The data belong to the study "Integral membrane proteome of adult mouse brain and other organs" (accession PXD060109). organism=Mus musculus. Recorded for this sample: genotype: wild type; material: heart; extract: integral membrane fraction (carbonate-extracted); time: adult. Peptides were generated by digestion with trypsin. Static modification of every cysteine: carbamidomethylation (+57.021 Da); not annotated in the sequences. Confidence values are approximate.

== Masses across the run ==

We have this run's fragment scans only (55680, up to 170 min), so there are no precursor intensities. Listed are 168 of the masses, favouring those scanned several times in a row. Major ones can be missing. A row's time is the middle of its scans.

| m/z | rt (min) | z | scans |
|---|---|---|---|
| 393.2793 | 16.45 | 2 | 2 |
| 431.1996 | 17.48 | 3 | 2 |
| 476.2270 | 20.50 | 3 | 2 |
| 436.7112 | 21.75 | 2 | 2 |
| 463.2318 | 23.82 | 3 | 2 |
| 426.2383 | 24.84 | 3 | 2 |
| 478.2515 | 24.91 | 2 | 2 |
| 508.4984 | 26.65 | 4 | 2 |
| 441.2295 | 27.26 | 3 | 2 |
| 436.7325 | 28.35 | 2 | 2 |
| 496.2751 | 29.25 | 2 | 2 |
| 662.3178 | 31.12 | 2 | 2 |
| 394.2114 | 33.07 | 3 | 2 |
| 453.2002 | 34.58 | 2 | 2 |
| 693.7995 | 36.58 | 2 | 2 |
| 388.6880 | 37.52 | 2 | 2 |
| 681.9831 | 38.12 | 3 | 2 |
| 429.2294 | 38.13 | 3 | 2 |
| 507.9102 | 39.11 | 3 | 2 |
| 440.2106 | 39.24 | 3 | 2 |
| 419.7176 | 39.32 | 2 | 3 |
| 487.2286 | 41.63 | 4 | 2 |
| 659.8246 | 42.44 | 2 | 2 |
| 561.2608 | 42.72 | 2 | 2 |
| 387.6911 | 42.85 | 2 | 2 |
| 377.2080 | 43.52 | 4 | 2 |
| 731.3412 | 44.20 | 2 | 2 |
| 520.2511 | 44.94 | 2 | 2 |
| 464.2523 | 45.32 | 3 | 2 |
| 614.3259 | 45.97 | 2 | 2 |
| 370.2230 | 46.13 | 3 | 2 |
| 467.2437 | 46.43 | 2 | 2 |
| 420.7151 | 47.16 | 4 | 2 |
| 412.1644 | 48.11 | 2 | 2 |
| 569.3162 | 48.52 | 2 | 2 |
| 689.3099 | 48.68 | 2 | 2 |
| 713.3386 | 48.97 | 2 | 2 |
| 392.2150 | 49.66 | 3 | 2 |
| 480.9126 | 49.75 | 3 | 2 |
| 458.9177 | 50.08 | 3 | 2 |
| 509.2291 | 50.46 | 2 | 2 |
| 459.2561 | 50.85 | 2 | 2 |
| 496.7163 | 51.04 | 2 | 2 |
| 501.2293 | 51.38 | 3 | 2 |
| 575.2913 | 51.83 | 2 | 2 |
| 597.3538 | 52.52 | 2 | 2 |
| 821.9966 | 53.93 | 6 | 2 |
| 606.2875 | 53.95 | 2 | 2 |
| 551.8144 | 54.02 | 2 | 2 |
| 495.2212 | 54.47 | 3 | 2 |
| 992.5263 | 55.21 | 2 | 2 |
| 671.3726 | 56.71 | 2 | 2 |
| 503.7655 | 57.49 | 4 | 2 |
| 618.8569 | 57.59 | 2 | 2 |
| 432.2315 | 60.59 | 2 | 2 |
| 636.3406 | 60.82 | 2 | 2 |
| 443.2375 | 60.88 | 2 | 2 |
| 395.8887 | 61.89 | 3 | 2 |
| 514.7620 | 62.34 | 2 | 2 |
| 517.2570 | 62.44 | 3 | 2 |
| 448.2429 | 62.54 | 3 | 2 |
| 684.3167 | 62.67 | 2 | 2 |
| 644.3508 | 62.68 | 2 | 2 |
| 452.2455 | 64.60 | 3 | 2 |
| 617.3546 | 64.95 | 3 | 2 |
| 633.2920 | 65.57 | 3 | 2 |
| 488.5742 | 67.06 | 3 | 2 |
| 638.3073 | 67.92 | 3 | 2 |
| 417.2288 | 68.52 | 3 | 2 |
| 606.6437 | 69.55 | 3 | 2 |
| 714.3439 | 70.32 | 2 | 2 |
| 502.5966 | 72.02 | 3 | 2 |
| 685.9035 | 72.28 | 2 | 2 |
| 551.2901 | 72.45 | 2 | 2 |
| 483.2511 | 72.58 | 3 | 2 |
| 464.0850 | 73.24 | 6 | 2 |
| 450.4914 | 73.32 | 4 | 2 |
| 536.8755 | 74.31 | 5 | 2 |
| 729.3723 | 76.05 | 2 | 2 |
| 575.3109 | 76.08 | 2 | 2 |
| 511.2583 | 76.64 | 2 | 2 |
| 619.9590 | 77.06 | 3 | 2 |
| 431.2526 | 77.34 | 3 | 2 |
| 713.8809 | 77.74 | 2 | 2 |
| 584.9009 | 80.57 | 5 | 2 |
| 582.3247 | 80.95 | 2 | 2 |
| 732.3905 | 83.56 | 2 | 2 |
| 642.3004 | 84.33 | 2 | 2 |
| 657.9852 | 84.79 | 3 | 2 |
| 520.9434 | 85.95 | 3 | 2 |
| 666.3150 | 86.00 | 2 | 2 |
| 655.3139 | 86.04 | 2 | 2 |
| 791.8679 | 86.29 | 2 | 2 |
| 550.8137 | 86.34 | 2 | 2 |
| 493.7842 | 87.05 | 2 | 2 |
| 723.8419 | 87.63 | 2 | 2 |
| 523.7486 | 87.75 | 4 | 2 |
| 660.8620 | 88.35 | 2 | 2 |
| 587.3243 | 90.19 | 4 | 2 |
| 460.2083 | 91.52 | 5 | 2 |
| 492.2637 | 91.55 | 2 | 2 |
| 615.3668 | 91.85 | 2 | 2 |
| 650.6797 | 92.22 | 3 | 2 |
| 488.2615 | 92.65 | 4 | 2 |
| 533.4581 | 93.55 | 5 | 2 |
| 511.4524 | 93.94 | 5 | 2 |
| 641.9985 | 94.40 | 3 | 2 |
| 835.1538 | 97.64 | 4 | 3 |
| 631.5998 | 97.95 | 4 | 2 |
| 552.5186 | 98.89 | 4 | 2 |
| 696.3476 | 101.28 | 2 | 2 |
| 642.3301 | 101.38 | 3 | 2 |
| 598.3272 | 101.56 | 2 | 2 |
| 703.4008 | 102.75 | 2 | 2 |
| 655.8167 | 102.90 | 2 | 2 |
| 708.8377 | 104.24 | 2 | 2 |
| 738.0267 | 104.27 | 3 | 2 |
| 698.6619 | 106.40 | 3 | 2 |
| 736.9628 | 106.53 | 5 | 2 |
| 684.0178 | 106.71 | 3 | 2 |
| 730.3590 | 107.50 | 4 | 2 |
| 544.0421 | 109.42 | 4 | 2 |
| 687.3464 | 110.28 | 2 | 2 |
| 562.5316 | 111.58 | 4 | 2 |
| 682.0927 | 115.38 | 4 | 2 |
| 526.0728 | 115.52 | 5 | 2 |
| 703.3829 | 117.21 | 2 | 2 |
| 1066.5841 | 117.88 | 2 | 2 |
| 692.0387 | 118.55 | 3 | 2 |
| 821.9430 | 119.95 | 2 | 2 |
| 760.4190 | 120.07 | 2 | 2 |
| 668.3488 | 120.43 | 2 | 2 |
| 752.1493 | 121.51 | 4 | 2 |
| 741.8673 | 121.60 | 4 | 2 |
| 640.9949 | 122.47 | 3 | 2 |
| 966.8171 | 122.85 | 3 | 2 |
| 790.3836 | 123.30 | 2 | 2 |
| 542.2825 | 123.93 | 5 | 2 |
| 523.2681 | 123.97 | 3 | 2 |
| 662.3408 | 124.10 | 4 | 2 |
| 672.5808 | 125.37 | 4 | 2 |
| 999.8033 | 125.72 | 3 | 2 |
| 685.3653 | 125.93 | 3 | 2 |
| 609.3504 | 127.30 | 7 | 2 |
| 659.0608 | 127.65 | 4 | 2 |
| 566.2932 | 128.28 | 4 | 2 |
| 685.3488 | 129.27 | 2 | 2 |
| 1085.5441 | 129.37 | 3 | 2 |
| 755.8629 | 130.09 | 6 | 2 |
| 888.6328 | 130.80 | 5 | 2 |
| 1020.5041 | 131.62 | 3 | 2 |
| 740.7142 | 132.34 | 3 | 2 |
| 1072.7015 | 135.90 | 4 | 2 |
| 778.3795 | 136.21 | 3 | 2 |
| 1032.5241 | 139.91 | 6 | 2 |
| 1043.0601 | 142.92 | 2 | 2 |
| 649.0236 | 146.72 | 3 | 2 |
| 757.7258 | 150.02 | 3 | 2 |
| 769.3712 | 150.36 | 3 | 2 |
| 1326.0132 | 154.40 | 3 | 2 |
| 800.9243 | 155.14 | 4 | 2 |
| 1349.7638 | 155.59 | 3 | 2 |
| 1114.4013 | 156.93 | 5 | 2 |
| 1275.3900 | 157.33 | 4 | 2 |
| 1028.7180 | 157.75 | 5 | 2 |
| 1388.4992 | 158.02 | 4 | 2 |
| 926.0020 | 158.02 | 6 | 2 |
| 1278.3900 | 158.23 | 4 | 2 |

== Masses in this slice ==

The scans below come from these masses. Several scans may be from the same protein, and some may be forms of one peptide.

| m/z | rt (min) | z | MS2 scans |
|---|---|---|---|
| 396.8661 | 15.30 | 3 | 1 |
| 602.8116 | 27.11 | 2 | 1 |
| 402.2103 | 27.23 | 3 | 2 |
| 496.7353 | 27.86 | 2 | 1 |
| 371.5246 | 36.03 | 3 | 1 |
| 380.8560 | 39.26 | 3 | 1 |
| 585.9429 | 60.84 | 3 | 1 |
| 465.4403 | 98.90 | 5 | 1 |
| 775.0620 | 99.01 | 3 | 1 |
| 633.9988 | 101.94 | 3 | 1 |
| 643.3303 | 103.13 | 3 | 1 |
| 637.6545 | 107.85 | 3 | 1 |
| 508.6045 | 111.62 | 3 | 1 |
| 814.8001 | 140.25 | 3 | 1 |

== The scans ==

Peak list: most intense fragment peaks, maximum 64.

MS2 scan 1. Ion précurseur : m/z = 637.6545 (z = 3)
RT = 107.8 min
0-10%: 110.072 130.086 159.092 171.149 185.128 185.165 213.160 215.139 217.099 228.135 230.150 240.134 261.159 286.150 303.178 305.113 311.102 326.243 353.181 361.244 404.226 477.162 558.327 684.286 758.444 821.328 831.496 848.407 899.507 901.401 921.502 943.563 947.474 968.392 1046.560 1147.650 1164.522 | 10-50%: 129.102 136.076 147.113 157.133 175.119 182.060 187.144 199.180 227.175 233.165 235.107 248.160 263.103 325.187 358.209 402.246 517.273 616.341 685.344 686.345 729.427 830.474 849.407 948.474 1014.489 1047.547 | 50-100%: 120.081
Assignment: FDEDEKGFITIVDVQR
ID confidence: near certain, 99%
Source protein: Glycerol-3-phosphate dehydrogenase, mitochondrial (Gpd2, Q64521)
Peak annotations: immonium F = 120.081; y(1) = 175.119; a(2) = 235.107; b(2) = 263.103; y(2)-NH3 = 286.150; y(2) = 303.178; y(3) = 402.246; y(4) = 517.273; y(5) = 616.341; y(6) = 729.427; b(7) = 821.328; y(7) = 830.474; y(8) = 943.563; b(8) = 968.392; y(10) = 1147.650; b(10)-H2O = 1164.522

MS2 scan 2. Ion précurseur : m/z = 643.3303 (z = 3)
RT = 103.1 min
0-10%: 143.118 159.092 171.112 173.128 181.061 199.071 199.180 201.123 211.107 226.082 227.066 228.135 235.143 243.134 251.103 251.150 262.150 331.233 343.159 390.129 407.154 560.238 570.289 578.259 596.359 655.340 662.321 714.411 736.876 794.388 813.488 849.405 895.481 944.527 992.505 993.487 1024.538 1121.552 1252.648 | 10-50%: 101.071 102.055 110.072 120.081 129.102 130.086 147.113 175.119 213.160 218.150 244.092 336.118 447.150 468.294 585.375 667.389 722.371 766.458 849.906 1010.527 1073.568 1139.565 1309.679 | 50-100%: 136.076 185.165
Assignment: LVQDYGLES(+27.99)EVAQHLAK
ID confidence: very likely, 90%
Source protein: Glycerol-3-phosphate dehydrogenase, mitochondrial (Gpd2, Q64521)
Peak annotations: immonium Q = 101.071; immonium E = 102.055; immonium H = 110.072; y(1)-H2O = 129.102; y(1)-NH3 = 130.086; immonium Y = 136.076; int. GL-CO = 143.118; y(1) = 147.113; int. GL = 171.112; a(2) = 185.165; y(2)-NH3 = 201.123; b(2) = 213.160; y(2) = 218.150; int. VQ = 228.135; int. LE = 243.134; int. QD = 244.092; int. HL = 251.150; y(3) = 331.233; int. DYG = 336.118; int. VQD = 343.159; int. QDY = 407.154; y(4) = 468.294; y(10)^2+ = 570.289; y(5) = 596.359; y(12)^2+ = 655.340; y(6) = 667.389; y(13)^2+ = 736.876; y(7) = 766.458; y(14)^2+ = 794.388; y(15)-H2O^2+ = 849.405; y(15)-NH3^2+ = 849.906; y(9) = 1010.527; y(10)-H2O = 1121.552; y(10) = 1139.565; y(11) = 1252.648; y(12) = 1309.679

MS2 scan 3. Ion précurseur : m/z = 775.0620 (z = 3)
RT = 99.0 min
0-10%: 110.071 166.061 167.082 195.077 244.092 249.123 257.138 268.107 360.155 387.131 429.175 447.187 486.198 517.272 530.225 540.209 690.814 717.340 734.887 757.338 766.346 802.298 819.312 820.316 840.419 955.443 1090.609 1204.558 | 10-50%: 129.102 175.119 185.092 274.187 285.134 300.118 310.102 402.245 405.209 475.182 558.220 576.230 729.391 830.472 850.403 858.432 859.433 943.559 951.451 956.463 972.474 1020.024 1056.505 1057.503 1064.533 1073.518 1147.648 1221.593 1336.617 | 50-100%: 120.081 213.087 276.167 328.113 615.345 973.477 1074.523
Relative to scan 1, this peptide measures about 412.22 Da heavier. Shared peaks include scan 1's y(1), y(3), y(4), y(7), y(8) and y(10).
Assignment: FHKFDEDEKGFITIVDVQR
ID confidence: very likely, 90%
Source protein: Glycerol-3-phosphate dehydrogenase, mitochondrial (Gpd2, Q64521)
Peak annotations: immonium H = 110.071; immonium F = 120.081; y(1) = 175.119; a(2) = 257.138; b(2) = 285.134; y(3) = 402.245; y(4) = 517.272; b(11)^2+ = 690.814; y(7) = 830.472; y(8) = 943.559; y(17)^2+ = 1020.024; y(10) = 1147.648

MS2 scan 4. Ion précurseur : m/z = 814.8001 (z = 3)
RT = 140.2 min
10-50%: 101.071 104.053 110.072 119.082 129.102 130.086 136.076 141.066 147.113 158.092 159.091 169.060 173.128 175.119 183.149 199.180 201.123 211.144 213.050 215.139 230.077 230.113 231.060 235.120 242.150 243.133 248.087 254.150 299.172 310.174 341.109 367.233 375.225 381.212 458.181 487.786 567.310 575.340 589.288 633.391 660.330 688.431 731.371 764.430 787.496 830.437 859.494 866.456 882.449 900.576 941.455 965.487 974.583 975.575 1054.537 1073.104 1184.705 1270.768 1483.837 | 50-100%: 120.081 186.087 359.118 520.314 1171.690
Assignment: ANLLEIAPHLS(+27.99)APLPIMLPLYK
ID confidence: very likely, 85%
Other contenders: none of these (long shot, 15%)
Source protein: Glycerol-3-phosphate dehydrogenase, mitochondrial (Gpd2, Q64521)
Peak annotations: immonium M = 104.053; immonium H = 110.072; y(1)-H2O = 129.102; y(1)-NH3 = 130.086; immonium Y = 136.076; y(1) = 147.113; a(2) = 158.092; b(2)-NH3 = 169.060; b(2) = 186.087; b(3) = 299.172; y(2) = 310.174; y(8)^2+ = 487.786; y(4) = 520.314; y(5) = 633.391; y(6) = 764.430; y(15)^2+ = 859.494; y(8) = 974.583; y(10) = 1184.705; y(13) = 1483.837

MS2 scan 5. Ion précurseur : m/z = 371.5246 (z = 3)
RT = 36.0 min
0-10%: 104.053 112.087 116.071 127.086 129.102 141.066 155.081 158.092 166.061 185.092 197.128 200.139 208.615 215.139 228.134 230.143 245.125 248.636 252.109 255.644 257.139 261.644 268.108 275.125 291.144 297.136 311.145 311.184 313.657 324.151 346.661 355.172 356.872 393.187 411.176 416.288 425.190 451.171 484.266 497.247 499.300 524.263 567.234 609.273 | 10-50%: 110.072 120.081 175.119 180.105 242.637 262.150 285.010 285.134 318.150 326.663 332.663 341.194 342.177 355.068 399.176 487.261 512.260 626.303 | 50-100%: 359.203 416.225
Assignment: FHNLNAGPSR
ID confidence: near certain, 99%
Source protein: Glycerol-3-phosphate dehydrogenase, mitochondrial (Gpd2, Q64521)
Peak annotations: immonium H = 110.072; immonium R-NH3 = 112.087; immonium F = 120.081; int. GP-CO = 127.086; int. GP = 155.081; y(1)-NH3 = 158.092; y(1) = 175.119; y(3)^2+ = 180.105; int. PS = 185.092; int. NL-CO = 200.139; y(4)^2+ = 208.615; int. NL = 228.134; y(2)-NH3 = 245.125; int. HN = 252.109; a(2) = 257.139; y(2) = 262.150; b(2) = 285.134; b(5)^2+ = 313.657; y(3)-H2O = 341.194; y(3)-NH3 = 342.177; y(3) = 359.203; b(3) = 399.176; y(4) = 416.225; a(4) = 484.266; y(5) = 487.261; b(4) = 512.260; b(5)-NH3 = 609.273; b(5) = 626.303

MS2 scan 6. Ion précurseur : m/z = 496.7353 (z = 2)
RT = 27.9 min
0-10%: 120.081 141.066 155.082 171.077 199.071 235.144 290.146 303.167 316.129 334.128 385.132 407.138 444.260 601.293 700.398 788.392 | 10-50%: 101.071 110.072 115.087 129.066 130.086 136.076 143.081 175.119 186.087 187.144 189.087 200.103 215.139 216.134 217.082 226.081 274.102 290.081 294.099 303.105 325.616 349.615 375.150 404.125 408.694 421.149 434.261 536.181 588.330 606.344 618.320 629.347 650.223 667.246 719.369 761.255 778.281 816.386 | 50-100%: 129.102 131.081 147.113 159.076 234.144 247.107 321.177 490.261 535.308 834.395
Assignment: SADTQSIS(+27.99)R
ID confidence: very likely, 85%
Other contenders: SADTQS(+27.99)ISR (long shot, 5%)
Too few site-determining ions to place the modification firmly.
Source protein: Glycerol-3-phosphate dehydrogenase, mitochondrial (Gpd2, Q64521)
Peak annotations under the best match: immonium Q = 101.071; a(2) = 131.081; b(2)-H2O = 141.066; b(2) = 159.076; y(1) = 175.119; b(3) = 274.102; y(2) = 290.146; b(4) = 375.150; y(7)-H2O^2+ = 408.694; y(4) = 490.261; y(5)-NH3 = 601.293; y(5) = 618.320; y(6) = 719.369; y(7)-H2O = 816.386; y(7) = 834.395

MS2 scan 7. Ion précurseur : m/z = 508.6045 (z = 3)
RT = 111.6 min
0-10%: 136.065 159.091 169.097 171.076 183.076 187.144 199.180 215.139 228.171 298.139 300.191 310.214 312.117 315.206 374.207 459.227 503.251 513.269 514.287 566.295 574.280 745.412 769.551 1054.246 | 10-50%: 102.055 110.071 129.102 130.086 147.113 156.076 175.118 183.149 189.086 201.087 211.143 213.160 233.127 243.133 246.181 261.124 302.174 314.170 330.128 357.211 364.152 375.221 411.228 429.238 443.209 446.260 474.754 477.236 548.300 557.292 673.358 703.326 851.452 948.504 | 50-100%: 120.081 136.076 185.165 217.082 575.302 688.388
Assignment: LVSEFPYIEAEVK
ID confidence: near certain, 99%
Source protein: Glycerol-3-phosphate dehydrogenase, mitochondrial (Gpd2, Q64521)
Peak annotations: immonium E = 102.055; immonium F = 120.081; y(1)-H2O = 129.102; y(1)-NH3 = 130.086; immonium Y = 136.076; y(1) = 147.113; int. EA-H2O = 183.076; a(2) = 185.165; int. SE-CO = 189.086; int. EA = 201.087; b(2) = 213.160; int. IE-CO = 215.139; int. SE = 217.082; y(2)-H2O = 228.171; int. PY-CO = 233.127; int. IE = 243.133; y(2) = 246.181; int. PY = 261.124; b(3) = 300.191; int. EAE-H2O = 312.117; int. IEA = 314.170; int. EAE = 330.128; y(3)-H2O = 357.211; int. SEF = 364.152; int. PYI = 374.207; y(3) = 375.221; b(4)-H2O = 411.228; b(4) = 429.238; y(4) = 446.260; y(8)^2+ = 474.754; int. YIEA = 477.236; int. PYIE = 503.251; y(9)^2+ = 548.300; y(5)-H2O = 557.292; y(5) = 575.302; b(6) = 673.358; y(6) = 688.388; int. PYIEAE = 703.326; y(7) = 851.452; y(8) = 948.504

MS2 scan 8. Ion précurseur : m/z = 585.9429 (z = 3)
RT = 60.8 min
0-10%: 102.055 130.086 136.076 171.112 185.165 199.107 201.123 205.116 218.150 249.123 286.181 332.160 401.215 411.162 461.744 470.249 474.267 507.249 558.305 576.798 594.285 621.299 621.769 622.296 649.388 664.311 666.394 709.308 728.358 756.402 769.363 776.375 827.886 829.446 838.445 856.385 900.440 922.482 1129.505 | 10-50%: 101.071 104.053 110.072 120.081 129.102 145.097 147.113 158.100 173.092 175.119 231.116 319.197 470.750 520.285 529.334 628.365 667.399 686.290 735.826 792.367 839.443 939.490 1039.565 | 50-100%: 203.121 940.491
Assignment: TALVERDDFS(+27.99)SGTSSR
ID confidence: very likely, 85%
Other contenders: none of these (long shot, 15%)
Source protein: Glycerol-3-phosphate dehydrogenase, mitochondrial (Gpd2, Q64521)
Peak annotations: immonium E = 102.055; immonium F = 120.081; a(2) = 145.097; b(2) = 173.092; y(1) = 175.119; y(3)-NH3 = 332.160; y(5) = 507.249; y(6) = 594.285; y(11)^2+ = 621.769; y(12)^2+ = 686.290; y(7) = 709.308; y(13)^2+ = 735.826; y(14)^2+ = 792.367; y(15)^2+ = 827.886; y(8) = 856.385; b(8) = 900.440

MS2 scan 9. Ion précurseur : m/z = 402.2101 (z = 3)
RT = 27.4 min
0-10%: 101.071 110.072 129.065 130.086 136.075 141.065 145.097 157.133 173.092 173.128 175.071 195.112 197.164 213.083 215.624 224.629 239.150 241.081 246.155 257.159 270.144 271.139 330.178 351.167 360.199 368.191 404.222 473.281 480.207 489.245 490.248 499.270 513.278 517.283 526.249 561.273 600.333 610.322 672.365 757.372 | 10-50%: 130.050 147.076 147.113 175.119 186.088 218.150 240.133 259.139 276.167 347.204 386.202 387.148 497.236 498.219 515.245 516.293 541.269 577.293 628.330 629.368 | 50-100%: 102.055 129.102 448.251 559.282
Assignment: KQEELETATR
ID confidence: near certain, 99%
Source protein: Glycerol-3-phosphate dehydrogenase, mitochondrial (Gpd2, Q64521)
Peak annotations: immonium Q = 101.071; immonium E = 102.055; int. TA-CO = 145.097; int. TA = 173.092; y(1) = 175.119; y(4)-H2O^2+ = 215.624; y(4)^2+ = 224.629; b(2)-H2O = 239.150; b(2)-NH3 = 240.133; b(2) = 257.159; y(2)-NH3 = 259.139; y(2) = 276.167; y(3)-NH3 = 330.178; y(3) = 347.204; b(3)-H2O = 368.191; b(3) = 386.202; int. QEE = 387.148; y(4) = 448.251; b(4)-H2O = 497.236; b(4)-NH3 = 498.219; b(4) = 515.245; y(5)-H2O = 559.282; y(5) = 577.293; a(5) = 600.333; b(5)-H2O = 610.322; b(5) = 628.330; y(6)-H2O = 672.365; b(6) = 757.372

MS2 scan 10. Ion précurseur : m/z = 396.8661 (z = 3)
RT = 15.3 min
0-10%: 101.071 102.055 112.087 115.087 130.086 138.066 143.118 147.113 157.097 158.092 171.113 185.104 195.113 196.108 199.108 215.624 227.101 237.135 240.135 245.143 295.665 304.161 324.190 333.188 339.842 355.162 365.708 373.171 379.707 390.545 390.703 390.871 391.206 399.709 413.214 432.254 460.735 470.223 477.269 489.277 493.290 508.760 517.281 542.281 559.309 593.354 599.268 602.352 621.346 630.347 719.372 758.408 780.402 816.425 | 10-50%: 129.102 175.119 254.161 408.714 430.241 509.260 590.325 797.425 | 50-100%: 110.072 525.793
Assignment: KT(+27.99)DPETGKER
ID confidence: likely, 75%
Other contenders: (+27.99)-KTDPETGKER (long shot, 15%); none of these (long shot, 10%)
Too few site-determining ions to place the modification firmly.
Source protein: Glycerol-3-phosphate dehydrogenase, mitochondrial (Gpd2, Q64521)
Peak annotations under the best match: immonium E = 102.055; immonium R-NH3 = 112.087; y(1)-NH3 = 158.092; y(1) = 175.119; b(4)-NH3^2+ = 227.101; b(2)-H2O = 240.135; y(4)^2+ = 245.143; y(5)^2+ = 295.665; y(2) = 304.161; b(3)-H2O = 355.162; b(3) = 373.171; y(7)-H2O^2+ = 399.709; y(7)^2+ = 408.714; y(3) = 432.254; b(4) = 470.223; y(4) = 489.277; y(5) = 590.325; b(5) = 599.268; y(6) = 719.372; y(7) = 816.425

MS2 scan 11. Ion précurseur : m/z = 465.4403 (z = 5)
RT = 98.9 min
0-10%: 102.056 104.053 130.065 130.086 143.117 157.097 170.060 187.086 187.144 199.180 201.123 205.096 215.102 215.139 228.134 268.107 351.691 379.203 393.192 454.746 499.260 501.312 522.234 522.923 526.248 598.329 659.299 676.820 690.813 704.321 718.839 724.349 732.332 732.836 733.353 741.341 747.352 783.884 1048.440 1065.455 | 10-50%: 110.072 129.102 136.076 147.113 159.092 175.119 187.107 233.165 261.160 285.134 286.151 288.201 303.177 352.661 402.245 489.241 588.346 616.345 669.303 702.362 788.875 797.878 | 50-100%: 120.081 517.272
The same neutral mass as scan 3, at another charge and at about the same time. Recurring here: scan 3's b(2), b(11)^2+, y(1), y(3) and y(4).
Assignment: FHKFDEDEKGFITIVDVQR
ID confidence: near certain, 99%
Source protein: Glycerol-3-phosphate dehydrogenase, mitochondrial (Gpd2, Q64521)
Peak annotations: immonium E = 102.056; immonium H = 110.072; immonium F = 120.081; y(1) = 175.119; int. VD-CO = 187.107; int. IT-CO = 187.144; int. GF = 205.096; int. VD = 215.102; int. IT = 215.139; int. VQ = 228.134; int. FI-CO = 233.165; int. FI = 261.160; b(2) = 285.134; y(2)-NH3 = 286.151; y(2) = 303.177; y(3) = 402.245; y(4)-H2O = 499.260; y(4) = 517.272; y(5)-H2O = 598.329; y(5) = 616.345; b(11)^2+ = 690.813; b(12)^2+ = 747.352; b(13)-H2O^2+ = 788.875; b(13)^2+ = 797.878; b(8) = 1048.440

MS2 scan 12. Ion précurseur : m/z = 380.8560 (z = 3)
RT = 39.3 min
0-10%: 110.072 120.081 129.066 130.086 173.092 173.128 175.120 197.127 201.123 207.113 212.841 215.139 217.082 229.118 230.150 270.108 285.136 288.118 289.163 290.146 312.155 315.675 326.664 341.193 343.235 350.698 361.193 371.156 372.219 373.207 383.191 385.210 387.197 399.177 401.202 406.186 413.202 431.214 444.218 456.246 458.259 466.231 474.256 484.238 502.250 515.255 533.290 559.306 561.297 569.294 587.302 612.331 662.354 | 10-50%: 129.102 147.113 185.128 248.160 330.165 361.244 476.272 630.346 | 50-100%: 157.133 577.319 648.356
Assignment: FHNLNAGPS(+27.99)R
ID confidence: toss-up, 40%
Other contenders: none of these (toss-up, 60%)
Source protein: Glycerol-3-phosphate dehydrogenase, mitochondrial (Gpd2, Q64521), if the peptide is right
Peak annotations: immonium H = 110.072; immonium F = 120.081; y(1) = 175.120; b(2) = 285.136; y(2) = 290.146; y(3) = 387.197; b(3) = 399.177; y(4) = 444.218; y(5) = 515.255

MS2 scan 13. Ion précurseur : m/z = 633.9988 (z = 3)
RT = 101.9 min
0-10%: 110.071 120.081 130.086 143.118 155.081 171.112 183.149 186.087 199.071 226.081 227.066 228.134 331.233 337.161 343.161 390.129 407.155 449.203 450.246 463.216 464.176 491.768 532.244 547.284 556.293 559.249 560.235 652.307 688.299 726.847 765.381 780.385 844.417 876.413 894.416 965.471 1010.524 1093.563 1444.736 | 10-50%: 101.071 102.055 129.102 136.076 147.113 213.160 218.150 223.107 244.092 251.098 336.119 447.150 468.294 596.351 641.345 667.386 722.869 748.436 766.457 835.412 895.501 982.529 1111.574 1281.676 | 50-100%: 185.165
Against scan 2, this peptide measures about 27.99 Da lighter. Shared peaks include that scan's b(2), y(1), y(2), y(3), y(4), y(5), y(6) and y(7). Shifted by that mass, divided by the ion's charge: that scan's y(9) to 982.529, y(10) to 1111.574, y(10)^2+ to 556.293, y(12) to 1281.676, y(12)^2+ to 641.345.
Assignment: LVQDYGLESEVAQHLAK
ID confidence: near certain, 99%
Source protein: Glycerol-3-phosphate dehydrogenase, mitochondrial (Gpd2, Q64521)
Peak annotations: immonium Q = 101.071; immonium E = 102.055; immonium H = 110.071; y(1)-H2O = 129.102; y(1)-NH3 = 130.086; immonium Y = 136.076; int. GL-CO = 143.118; y(1) = 147.113; int. GL = 171.112; a(2) = 185.165; b(2) = 213.160; y(2) = 218.150; int. VQ = 228.134; int. QD = 244.092; y(3) = 331.233; int. DYG = 336.119; int. AQH = 337.161; int. VQD = 343.161; int. QDY = 407.155; int. DYGL = 449.203; int. AQHL = 450.246; int. YGLE = 463.216; int. QDYG = 464.176; y(4) = 468.294; y(9)^2+ = 491.768; y(10)-H2O^2+ = 547.284; y(10)^2+ = 556.293; y(5) = 596.351; y(12)^2+ = 641.345; y(6) = 667.386; y(13)^2+ = 722.869; y(7) = 766.457; y(14)^2+ = 780.385; y(15)-H2O^2+ = 835.412; y(15)^2+ = 844.417; y(8) = 895.501; y(9) = 982.529; y(10)-H2O = 1093.563; y(10) = 1111.574; y(12) = 1281.676; y(13) = 1444.736

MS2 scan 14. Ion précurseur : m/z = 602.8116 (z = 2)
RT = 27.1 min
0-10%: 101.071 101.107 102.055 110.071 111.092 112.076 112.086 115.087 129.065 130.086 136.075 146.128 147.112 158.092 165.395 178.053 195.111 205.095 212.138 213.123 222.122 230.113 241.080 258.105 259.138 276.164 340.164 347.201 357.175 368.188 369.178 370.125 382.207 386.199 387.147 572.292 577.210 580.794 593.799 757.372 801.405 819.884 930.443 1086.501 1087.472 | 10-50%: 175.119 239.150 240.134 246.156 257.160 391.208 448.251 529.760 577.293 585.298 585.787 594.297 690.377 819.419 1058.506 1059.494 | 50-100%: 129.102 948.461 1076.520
The same neutral mass as scan 9, at another charge and at about the same time. Recurring here: that scan's b(2), b(3), b(6), y(1), y(2), y(3), y(4) and y(5).
Assignment: KQEELETATR
ID confidence: near certain, 99%
Source protein: Glycerol-3-phosphate dehydrogenase, mitochondrial (Gpd2, Q64521)
Peak annotations: immonium Q = 101.071; a(1) = 101.107; immonium E = 102.055; immonium R-NH3 = 112.086; y(1)-NH3 = 158.092; y(1) = 175.119; int. QE-CO = 230.113; b(2)-H2O = 239.150; b(2)-NH3 = 240.134; b(2) = 257.160; int. QE = 258.105; y(2)-NH3 = 259.138; y(2) = 276.164; y(3) = 347.201; b(3)-H2O = 368.188; b(3)-NH3 = 369.178; b(3) = 386.199; y(4) = 448.251; y(9)-H2O^2+ = 529.760; y(5) = 577.293; precursor-NH3^2+ = 594.297; y(6) = 690.377; b(6) = 757.372; y(7)-H2O = 801.405; y(7) = 819.419; y(8)-H2O = 930.443; y(8) = 948.461; y(9)-H2O = 1058.506; y(9)-NH3 = 1059.494; y(9) = 1076.520

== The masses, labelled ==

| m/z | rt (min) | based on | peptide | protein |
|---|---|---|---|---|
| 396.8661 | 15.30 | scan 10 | KT(+27.99)DPETGKER (site uncertain) | Gpd2 |
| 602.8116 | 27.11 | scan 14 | KQEELETATR | Gpd2 |
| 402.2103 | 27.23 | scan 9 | KQEELETATR | Gpd2 |
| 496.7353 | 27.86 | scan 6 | SADTQSIS(+27.99)R (site uncertain) | Gpd2 |
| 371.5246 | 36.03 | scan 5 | FHNLNAGPSR | Gpd2 |
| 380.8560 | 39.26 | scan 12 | FHNLNAGPS(+27.99)R (only a guess) | Gpd2, if the peptide is right |
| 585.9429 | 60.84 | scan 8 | TALVERDDFS(+27.99)SGTSSR | Gpd2 |
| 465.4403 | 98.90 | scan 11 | FHKFDEDEKGFITIVDVQR | Gpd2 |
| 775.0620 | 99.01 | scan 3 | FHKFDEDEKGFITIVDVQR | Gpd2 |
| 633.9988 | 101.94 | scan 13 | LVQDYGLESEVAQHLAK | Gpd2 |
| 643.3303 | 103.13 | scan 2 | LVQDYGLES(+27.99)EVAQHLAK | Gpd2 |
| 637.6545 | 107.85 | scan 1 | FDEDEKGFITIVDVQR | Gpd2 |
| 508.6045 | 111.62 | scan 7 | LVSEFPYIEAEVK | Gpd2 |
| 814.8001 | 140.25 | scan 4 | ANLLEIAPHLS(+27.99)APLPIMLPLYK | Gpd2 |

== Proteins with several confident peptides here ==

- Scans 1, 2, 3, 4, 5, 6, 7, 8, 9, 10, 11, 13 and 14: 10 peptides of Glycerol-3-phosphate dehydrogenase, mitochondrial (Gpd2, Q64521). These scans cover residues 95-110, 145-166, 255-264, 410-418, 454-463, 483-499, 526-538, 588-597 and 632-650 of its 727 residues. Scan 12 may belong here too.